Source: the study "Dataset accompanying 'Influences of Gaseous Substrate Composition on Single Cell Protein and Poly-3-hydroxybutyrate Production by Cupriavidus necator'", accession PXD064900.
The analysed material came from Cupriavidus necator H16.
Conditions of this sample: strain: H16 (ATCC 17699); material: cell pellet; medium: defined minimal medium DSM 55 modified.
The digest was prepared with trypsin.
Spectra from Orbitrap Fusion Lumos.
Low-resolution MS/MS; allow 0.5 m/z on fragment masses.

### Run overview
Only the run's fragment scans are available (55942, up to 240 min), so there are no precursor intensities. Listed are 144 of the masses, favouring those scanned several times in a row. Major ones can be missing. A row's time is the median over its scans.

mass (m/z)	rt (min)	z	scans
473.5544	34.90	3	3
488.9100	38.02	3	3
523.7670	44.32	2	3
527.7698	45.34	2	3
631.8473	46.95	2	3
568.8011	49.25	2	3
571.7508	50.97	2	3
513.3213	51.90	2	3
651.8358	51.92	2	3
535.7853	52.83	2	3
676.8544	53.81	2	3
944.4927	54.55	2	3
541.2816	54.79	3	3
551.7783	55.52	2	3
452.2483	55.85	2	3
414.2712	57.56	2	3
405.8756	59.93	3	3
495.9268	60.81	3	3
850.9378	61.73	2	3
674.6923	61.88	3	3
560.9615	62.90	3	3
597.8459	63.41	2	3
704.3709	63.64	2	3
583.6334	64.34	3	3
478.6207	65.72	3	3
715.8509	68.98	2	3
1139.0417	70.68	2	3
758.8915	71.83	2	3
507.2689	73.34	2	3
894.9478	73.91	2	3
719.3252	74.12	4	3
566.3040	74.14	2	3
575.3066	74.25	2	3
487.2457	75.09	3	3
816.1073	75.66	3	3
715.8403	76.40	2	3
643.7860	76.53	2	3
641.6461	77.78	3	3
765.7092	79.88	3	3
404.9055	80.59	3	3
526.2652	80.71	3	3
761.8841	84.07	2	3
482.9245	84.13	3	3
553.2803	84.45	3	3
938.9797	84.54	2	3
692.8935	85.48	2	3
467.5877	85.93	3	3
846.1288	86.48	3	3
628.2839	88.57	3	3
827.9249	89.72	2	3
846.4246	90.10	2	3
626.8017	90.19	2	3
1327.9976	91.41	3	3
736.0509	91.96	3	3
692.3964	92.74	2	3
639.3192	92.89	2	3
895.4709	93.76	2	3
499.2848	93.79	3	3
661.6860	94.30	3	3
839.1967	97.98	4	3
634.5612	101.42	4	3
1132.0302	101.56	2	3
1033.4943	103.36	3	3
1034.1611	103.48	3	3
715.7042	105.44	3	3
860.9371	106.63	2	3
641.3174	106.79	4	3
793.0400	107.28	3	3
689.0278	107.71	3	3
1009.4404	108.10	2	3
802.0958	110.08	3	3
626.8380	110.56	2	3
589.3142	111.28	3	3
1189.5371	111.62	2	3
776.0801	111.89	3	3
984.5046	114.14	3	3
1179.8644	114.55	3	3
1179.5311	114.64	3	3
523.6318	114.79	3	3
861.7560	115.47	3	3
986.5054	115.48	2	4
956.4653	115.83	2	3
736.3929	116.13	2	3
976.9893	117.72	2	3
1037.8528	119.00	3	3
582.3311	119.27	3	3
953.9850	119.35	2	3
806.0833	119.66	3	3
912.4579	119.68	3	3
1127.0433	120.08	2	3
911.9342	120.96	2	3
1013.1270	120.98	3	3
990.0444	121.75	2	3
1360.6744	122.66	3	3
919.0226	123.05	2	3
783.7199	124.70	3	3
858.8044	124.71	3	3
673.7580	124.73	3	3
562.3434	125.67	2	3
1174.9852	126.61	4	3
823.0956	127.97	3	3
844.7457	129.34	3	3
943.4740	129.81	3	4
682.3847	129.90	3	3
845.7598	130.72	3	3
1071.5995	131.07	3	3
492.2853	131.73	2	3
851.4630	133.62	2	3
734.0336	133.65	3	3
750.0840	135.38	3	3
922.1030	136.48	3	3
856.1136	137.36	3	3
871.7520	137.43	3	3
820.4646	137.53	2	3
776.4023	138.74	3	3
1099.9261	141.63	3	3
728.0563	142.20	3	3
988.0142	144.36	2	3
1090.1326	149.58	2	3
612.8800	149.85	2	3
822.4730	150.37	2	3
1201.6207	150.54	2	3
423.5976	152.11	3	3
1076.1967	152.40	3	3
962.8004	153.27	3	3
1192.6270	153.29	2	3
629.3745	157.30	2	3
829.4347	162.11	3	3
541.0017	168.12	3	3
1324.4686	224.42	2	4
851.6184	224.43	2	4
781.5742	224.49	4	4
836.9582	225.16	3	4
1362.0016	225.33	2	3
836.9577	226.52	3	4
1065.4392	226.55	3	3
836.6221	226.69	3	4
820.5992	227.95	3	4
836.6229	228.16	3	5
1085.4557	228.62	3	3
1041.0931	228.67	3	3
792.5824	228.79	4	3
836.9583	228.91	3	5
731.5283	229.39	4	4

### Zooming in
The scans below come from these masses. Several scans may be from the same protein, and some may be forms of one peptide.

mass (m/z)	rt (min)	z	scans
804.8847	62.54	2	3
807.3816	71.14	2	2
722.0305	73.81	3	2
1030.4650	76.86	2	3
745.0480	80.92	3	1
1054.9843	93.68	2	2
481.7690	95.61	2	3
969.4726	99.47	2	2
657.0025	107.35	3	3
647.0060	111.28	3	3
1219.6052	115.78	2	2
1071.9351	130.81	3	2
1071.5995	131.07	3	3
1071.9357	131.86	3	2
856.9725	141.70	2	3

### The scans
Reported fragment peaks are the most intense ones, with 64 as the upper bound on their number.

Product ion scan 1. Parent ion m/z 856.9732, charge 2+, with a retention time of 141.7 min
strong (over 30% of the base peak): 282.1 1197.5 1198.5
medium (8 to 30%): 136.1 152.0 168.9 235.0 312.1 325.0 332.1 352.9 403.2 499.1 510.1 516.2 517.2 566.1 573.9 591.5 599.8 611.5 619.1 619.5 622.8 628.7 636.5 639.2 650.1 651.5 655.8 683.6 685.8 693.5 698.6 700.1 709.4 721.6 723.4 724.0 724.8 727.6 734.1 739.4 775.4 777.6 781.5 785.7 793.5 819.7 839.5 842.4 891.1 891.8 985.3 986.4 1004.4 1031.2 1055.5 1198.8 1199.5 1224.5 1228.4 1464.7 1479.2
Possible peptides:
* AYPALPDGSVLLPFPR, probable
Source protein: Trans-aconitate 2-methyltransferase (H16_A0107, Q0KFG2)
Fragment assignments:
- y9, 985.3
- y11, 1197.5
- y12(2+), 655.8
- b2, 235.0
- b3, 332.1
- b4, 403.2
- a7, 700.1
- y4-17 or b5-17, 499.1
- y4 or b5, 516.2
- imm Y, 136.1
- y11 isotope, 1198.5

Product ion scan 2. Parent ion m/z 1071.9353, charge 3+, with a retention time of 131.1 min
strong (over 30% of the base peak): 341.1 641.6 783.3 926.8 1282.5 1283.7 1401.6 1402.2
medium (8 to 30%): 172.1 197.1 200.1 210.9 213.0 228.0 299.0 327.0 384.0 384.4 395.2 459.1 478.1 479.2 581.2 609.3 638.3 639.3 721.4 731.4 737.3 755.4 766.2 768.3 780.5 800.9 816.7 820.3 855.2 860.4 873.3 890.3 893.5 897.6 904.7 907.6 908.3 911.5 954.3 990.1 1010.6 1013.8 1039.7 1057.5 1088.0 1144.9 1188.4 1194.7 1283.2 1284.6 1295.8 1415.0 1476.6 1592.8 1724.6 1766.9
Possible peptides:
* LVQAPLSESLGVPVVVENVPGAGGNIAADKLAK as its M+1 isotope, probable
Source protein: Probable extra-cytoplasmic solute receptor (H16_A2303, Q0K9C2)
Fragment assignments:
- y4, 459.1
- y11, 1057.5
- y14, 1282.5
- y23(2+), 1088.0
- y24(2+), 1144.9
- y25(2+), 1188.4
- y29(2+), 1401.6
- b2, 213.0
- b3, 341.1
- b12, 1194.7
- y2-18, 200.1
- b4-17, 395.2
- b8-18, 820.3
- b9-17, 908.3
- a4, 384.0
- y20(3+) or y14(2+), 641.6

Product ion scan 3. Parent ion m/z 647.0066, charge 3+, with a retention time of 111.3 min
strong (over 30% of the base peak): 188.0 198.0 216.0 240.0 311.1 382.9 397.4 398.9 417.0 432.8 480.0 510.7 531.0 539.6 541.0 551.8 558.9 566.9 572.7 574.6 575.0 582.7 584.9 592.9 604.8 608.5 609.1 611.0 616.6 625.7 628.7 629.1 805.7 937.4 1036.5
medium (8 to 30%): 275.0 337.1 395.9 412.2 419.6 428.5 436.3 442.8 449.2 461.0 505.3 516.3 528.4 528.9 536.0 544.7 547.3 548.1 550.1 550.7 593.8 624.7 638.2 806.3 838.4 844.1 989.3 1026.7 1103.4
Possible peptides:
* NTLPDGASFVVAEGHLVGR, probable
Source protein: Chromosome partition protein Smc (smc, Q0KA09)
Fragment assignments:
- y6, 638.2
- y8, 838.4
- y8(2+), 419.6
- y9, 937.4
- y10, 1036.5
- y15(3+), 505.3
- y16(2+), 805.7
- y18(3+), 609.1
- b2, 216.0
- b5, 541.0
- a2, 188.0

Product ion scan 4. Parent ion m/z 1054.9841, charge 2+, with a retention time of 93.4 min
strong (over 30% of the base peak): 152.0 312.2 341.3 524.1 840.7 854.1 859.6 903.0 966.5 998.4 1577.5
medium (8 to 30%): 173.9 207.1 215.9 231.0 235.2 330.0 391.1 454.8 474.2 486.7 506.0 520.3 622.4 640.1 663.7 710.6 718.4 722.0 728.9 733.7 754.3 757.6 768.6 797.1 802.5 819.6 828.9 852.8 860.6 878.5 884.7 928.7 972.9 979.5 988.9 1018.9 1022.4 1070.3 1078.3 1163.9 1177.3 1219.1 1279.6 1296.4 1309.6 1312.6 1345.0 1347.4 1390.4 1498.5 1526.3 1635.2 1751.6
Possible peptides:
* LAAYLTEPGDDDDIDTGTAR, probable
Source protein: Flagellar brake protein (H16_A1321, Q0KC10)
Fragment assignments:
- y10, 1078.3
- y13, 1347.4
- y15, 1577.5
- y19(2+), 998.4
- b8, 859.6
- y3-17, 330.0
- a4, 391.1
- b8 isotope, 860.6

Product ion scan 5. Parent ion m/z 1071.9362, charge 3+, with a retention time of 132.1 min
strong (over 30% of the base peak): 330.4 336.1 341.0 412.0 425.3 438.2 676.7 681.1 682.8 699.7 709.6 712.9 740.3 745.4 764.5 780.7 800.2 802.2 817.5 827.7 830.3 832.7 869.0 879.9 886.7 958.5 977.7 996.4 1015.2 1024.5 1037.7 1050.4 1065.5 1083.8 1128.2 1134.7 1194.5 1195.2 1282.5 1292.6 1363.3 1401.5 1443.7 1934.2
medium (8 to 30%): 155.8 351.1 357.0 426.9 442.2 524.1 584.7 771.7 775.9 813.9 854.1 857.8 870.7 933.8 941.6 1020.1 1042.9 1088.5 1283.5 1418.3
Possible peptides:
* LVQAPLSESLGVPVVVENVPGAGGNIAADKLAK as its M+1 isotope, possible
Source protein: Probable extra-cytoplasmic solute receptor (H16_A2303, Q0K9C2), if the peptide is right
Fragment assignments:
- y12, 1128.2
- y14, 1282.5
- y23(2+), 1088.5
- y29(2+), 1401.5
- y30(3+), 958.5
- b3, 341.0
- b4, 412.0
- b12, 1194.5
- b21(2+), 1042.9
- y4-17, 442.2
- y18-17(2+), 854.1
- precursor-18(3+), 1065.5
- y14 isotope, 1283.5

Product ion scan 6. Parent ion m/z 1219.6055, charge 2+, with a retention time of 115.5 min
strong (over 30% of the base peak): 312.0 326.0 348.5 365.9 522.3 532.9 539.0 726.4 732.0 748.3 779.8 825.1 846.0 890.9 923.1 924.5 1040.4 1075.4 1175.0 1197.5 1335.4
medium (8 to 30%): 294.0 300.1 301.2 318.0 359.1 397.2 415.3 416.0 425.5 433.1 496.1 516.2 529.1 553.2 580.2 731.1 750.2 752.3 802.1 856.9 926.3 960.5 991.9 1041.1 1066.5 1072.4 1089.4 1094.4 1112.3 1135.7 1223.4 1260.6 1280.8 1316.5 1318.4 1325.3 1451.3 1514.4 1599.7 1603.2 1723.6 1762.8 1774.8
Possible peptides: unassigned

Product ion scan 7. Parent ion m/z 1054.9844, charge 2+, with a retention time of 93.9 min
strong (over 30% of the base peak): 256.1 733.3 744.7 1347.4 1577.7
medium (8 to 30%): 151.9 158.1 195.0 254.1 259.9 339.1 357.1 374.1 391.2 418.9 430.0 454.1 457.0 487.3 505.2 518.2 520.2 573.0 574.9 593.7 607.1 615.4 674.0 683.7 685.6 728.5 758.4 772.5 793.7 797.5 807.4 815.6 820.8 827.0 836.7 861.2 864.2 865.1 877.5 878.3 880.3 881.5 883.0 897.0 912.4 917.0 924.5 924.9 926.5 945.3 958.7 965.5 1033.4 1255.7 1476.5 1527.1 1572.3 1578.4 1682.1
Possible peptides:
* LAAYLTEPGDDDDIDTGTAR, probable
Source protein: Flagellar brake protein (H16_A1321, Q0KC10)
Fragment assignments:
- y5, 505.2
- y7, 733.3
- y13, 1347.4
- y14, 1476.5
- y15, 1577.7
- b3, 256.1
- b4, 418.9
- y1-17, 158.1
- y9-18, 945.3
- b6-18, 615.4
- a4, 391.2

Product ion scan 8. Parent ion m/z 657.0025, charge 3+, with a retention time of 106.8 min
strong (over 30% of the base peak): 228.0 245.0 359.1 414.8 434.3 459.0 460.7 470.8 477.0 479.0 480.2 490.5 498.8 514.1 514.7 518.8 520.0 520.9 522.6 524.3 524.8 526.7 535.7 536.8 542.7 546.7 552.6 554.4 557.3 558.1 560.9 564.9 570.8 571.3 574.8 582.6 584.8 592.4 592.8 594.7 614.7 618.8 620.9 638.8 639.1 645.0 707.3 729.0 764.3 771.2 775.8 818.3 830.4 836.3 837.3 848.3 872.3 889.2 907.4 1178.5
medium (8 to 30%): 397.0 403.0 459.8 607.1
Possible peptides:
* EKIEQYGLTAEDLGFGAK, probable
Source protein: H-NS histone family protein (H16_B0227, Q0K4P6)
Fragment assignments:
- y6, 592.4
- y7, 707.3
- y8, 836.3
- y9, 907.4
- y12, 1178.5
- b7 or b15(2+), 848.3

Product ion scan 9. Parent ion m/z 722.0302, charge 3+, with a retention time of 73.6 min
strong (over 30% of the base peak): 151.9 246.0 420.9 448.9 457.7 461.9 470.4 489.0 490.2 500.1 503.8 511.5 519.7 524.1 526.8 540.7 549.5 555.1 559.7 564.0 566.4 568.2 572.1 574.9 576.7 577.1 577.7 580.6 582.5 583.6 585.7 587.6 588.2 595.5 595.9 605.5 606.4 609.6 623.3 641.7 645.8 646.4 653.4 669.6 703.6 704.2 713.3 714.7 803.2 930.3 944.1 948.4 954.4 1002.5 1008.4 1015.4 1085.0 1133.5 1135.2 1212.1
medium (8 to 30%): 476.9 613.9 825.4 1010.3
Possible peptides:
* TQAVRAEAAYTQASQGLGDAR, possible
Source protein: Chromosome partition protein Smc (smc, Q0KA09), if the peptide is right
Fragment assignments:
- y2, 246.0
- y6, 588.2
- y8, 803.2
- y10, 1002.5
- y13(2+), 669.6
- b12(2+) or y19(3+), 645.8

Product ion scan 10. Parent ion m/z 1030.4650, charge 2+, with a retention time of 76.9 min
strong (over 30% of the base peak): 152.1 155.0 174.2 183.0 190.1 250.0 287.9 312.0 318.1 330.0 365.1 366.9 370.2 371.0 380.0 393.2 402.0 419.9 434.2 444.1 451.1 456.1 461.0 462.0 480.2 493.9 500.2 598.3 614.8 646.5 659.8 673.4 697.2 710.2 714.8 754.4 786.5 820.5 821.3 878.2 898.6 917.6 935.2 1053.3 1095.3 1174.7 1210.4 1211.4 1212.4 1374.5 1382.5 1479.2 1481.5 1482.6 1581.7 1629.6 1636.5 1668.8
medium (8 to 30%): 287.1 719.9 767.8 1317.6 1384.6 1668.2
Possible peptides:
* YTGASVTGLDSSQDM[+15.9949]VDAAR, probable
Source protein: Trans-aconitate 2-methyltransferase (H16_A0107, Q0KFG2)
Fragment assignments:
- y10, 1095.3
- y11, 1210.4
- y14, 1481.5
- y18(2+), 898.6
- b4, 393.2
- b5, 480.2
- b14, 1382.5
- y14 isotope, 1482.6

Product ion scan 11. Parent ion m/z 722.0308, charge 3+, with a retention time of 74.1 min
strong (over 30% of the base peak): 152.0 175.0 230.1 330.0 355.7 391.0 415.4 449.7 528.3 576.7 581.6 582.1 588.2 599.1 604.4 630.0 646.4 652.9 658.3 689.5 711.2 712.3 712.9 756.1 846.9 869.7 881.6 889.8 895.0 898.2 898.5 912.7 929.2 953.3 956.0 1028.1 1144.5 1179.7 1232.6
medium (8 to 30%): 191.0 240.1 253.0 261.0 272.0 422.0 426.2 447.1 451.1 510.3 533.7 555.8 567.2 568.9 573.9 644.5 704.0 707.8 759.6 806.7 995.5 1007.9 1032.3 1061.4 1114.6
Possible peptides:
* TQAVRAEAAYTQASQGLGDAR, probable
Source protein: Chromosome partition protein Smc (smc, Q0KA09)
Fragment assignments:
- y1, 175.0
- y6, 588.2
- y20(2+), 1032.3
- b2, 230.1
- b7, 756.1
- b9, 898.2
- b9(2+), 449.7
- b10, 1061.4
- b11(2+), 582.1
- b20(2+), 995.5

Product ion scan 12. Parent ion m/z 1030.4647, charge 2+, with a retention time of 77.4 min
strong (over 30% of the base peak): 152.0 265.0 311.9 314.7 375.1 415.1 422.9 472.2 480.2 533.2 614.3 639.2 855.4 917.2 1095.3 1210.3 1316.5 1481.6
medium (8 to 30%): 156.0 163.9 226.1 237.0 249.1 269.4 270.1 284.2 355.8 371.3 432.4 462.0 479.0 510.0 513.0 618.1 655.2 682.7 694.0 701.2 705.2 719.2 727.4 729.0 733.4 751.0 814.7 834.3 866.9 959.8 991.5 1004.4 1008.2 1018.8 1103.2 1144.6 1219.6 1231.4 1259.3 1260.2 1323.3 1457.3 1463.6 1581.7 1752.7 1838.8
The same precursor as scan 10. The peaks in common include scan 10's b5, y10, y11 and y14.
Possible peptides:
* YTGASVTGLDSSQDM[+15.9949]VDAAR, probable
Source protein: Trans-aconitate 2-methyltransferase (H16_A0107, Q0KFG2)
Fragment assignments:
- y9, 1008.2
- y10, 1095.3
- y11, 1210.3
- y12, 1323.3
- y14, 1481.6
- y16(2+), 834.3
- b2, 265.0
- b5, 480.2
- y4-17, 415.1
- b4-18, 375.1
- b5-18, 462.0
- b8-18, 719.2
- a2, 237.0

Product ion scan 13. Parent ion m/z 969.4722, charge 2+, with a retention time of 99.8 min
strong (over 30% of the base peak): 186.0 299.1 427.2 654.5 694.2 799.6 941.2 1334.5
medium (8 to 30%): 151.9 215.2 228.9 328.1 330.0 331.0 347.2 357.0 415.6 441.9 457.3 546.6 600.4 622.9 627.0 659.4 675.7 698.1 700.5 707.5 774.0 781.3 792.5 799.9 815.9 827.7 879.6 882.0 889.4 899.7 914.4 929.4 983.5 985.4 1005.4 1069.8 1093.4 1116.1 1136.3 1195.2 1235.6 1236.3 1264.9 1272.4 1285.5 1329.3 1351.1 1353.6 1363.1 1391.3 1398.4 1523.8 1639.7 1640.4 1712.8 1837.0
Possible peptides:
* NAIQIYAADSEQAGM[+15.9949]LAR, probable
Source protein: Chromosome partition protein Smc (smc, Q0KA09)
Fragment assignments:
- y10, 1093.4
- y12, 1235.6
- y15, 1639.7
- b2, 186.0
- b3, 299.1
- b4, 427.2

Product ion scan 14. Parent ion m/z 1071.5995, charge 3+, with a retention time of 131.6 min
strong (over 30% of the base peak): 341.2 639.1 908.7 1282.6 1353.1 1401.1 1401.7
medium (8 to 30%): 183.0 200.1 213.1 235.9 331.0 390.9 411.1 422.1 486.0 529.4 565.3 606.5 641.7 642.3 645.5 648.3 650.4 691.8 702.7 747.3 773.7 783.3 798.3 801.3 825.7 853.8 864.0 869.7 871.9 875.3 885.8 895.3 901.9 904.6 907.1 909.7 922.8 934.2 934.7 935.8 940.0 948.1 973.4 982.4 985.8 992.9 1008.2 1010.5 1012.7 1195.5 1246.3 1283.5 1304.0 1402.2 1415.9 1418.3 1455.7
Possible peptides:
* LVQAPLSESLGVPVVVENVPGAGGNIAADKLAK, likely
Source protein: Probable extra-cytoplasmic solute receptor (H16_A2303, Q0K9C2), if the peptide is right
Fragment assignments:
- y3, 331.0
- y6, 645.5
- y11(2+), 529.4
- y14, 1282.6
- y28(2+), 1353.1
- y29(2+), 1401.1
- y29(3+), 934.7
- b2, 213.1
- b3, 341.2
- y2-18, 200.1
- y10-18, 982.4
- y20(3+) or y14(2+), 641.7
- y21(2+) or a10, 1010.5
- y14 isotope, 1283.5

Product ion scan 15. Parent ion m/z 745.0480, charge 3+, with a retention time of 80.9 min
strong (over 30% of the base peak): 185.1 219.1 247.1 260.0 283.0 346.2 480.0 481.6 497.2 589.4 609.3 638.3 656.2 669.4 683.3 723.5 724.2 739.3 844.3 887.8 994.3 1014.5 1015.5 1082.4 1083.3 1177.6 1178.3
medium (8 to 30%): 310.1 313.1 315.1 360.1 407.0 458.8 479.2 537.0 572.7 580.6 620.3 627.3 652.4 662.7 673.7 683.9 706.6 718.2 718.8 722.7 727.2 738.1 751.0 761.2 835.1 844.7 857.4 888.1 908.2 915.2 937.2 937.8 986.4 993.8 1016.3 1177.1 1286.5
Possible peptides:
* LAPGGTLAVQM[+15.9949]PDNLEEPAHR as its M+1 isotope, likely
Source protein: Trans-aconitate 2-methyltransferase (H16_A0107, Q0KFG2), if the peptide is right
Fragment assignments:
- y4, 480.0
- y5, 609.3
- y10, 1177.6
- y10(2+), 589.4
- y11(2+), 662.7
- y12(2+), 727.2
- y19(3+), 683.3
- b2, 185.1
- b6, 497.2
- b6-18, 479.2

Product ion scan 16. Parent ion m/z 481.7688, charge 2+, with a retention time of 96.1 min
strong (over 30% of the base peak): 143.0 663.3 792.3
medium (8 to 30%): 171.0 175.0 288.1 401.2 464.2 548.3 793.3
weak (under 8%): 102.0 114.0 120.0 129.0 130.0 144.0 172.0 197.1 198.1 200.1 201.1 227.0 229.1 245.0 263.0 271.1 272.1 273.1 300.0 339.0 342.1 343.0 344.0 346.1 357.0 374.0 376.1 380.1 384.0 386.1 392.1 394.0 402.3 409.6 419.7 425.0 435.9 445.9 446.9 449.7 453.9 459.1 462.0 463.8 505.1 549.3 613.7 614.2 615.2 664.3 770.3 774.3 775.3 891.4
Possible peptides:
* AVEDFLIR, confident
Source protein: H-NS histone family protein (H16_B0227, Q0K4P6)
Fragment assignments:
- y1, 175.0
- y2, 288.1
- y3, 401.2
- y4, 548.3
- y5, 663.3
- y6, 792.3
- y7, 891.4
- b2, 171.0
- y2-17, 271.1
- y6-18, 774.3
- a2, 143.0
- a3, 272.1
- imm F, 120.0
- y3 isotope, 402.3
- y4 isotope, 549.3
- y5 isotope, 664.3
- y6 isotope, 793.3

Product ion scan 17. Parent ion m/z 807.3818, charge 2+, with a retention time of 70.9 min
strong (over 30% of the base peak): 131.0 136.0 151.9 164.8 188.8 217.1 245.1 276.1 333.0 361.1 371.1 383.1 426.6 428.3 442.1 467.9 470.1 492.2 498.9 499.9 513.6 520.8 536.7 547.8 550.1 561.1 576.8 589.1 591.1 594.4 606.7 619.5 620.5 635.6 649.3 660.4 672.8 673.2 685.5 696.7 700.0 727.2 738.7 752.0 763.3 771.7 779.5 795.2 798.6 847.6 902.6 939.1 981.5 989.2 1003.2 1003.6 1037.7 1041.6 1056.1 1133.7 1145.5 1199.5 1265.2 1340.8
Possible peptides:
* DGTSSYYINNQPVR, possible
Source protein: Chromosome partition protein Smc (smc, Q0KA09), if the peptide is right
Fragment assignments:
- y3, 371.1
- y6, 727.2
- y8, 1003.6
- y11, 1340.8
- b4, 361.1
- precursor-18(2+), 798.6
- imm Y, 136.0

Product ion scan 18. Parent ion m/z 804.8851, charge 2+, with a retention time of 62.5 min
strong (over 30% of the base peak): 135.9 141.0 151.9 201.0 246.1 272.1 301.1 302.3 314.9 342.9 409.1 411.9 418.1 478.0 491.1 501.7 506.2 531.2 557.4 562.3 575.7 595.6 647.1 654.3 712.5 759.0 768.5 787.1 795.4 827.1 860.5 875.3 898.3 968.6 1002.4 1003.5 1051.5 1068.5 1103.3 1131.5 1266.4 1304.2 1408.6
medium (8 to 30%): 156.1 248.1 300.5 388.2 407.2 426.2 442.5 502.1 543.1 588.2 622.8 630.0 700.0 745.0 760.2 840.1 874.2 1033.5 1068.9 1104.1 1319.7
Compared with scan 11, the neutral mass is about 555.31 Da lighter. Recurring here: that scan's y6. Shifted by that mass: that scan's b7 to 201.0 (b2 here), b10 to 506.2 (b5 here).
Possible peptides:
* AEAAYTQASQGLGDAR, confident
Source protein: Chromosome partition protein Smc (smc, Q0KA09)
Fragment assignments:
- y2, 246.1
- y4, 418.1
- y5, 531.2
- y6, 588.2
- y9, 874.2
- y10, 1002.4
- y10(2+), 501.7
- y11, 1103.3
- y12, 1266.4
- y14, 1408.6
- b2, 201.0
- b3, 272.1
- b5, 506.2
- y13-18, 1319.7
- imm Y, 135.9
- y10 isotope, 1003.5

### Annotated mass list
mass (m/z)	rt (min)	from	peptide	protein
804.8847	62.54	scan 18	AEAAYTQASQGLGDAR	smc
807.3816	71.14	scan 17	DGTSSYYINNQPVR (uncertain)	smc, if the peptide is right
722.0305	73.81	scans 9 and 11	TQAVRAEAAYTQASQGLGDAR	smc
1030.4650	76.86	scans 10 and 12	YTGASVTGLDSSQDM[+15.9949]VDAAR	Trans-aconitate 2-methyltransferase (Q0KFG2)
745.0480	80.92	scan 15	LAPGGTLAVQM[+15.9949]PDNLEEPAHR as its M+1 isotope (uncertain)	Trans-aconitate 2-methyltransferase (Q0KFG2), if the peptide is right
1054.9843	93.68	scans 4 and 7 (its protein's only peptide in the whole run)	LAAYLTEPGDDDDIDTGTAR	Flagellar brake protein (Q0KC10) (rests on one peptide)
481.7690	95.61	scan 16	AVEDFLIR	H-NS histone family protein (Q0K4P6)
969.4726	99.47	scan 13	NAIQIYAADSEQAGM[+15.9949]LAR	smc
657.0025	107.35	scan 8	EKIEQYGLTAEDLGFGAK	H-NS histone family protein (Q0K4P6)
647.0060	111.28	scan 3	NTLPDGASFVVAEGHLVGR	smc
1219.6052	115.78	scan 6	not assigned	-
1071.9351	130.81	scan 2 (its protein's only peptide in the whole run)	LVQAPLSESLGVPVVVENVPGAGGNIAADKLAK as its M+1 isotope	Probable extra-cytoplasmic solute receptor (Q0K9C2) (rests on one peptide)
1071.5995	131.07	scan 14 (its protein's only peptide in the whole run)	LVQAPLSESLGVPVVVENVPGAGGNIAADKLAK (uncertain)	Probable extra-cytoplasmic solute receptor (Q0K9C2), if the peptide is right (rests on one peptide)
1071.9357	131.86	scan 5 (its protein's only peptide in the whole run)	LVQAPLSESLGVPVVVENVPGAGGNIAADKLAK as its M+1 isotope (only a guess)	Probable extra-cytoplasmic solute receptor (Q0K9C2), if the peptide is right (rests on one peptide)
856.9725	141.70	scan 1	AYPALPDGSVLLPFPR	Trans-aconitate 2-methyltransferase (Q0KFG2)

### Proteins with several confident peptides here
- Scans 1, 10 and 12: 2 peptides of Trans-aconitate 2-methyltransferase (H16_A0107, Q0KFG2). These scans cover residues 52-71 and 234-249 of its 256 residues. Scan 15 may belong here too.
- Scans 3, 11, 13 and 18: 4 peptides of Chromosome partition protein Smc (smc, Q0KA09). These scans cover residues 626-662 and 685-705 of its 1171 residues. Scans 9 and 17 may belong here too.
- Scans 8 and 16: 2 peptides of H-NS histone family protein (H16_B0227, Q0K4P6). These scans cover residues 35-52 and 95-102 of its 102 residues.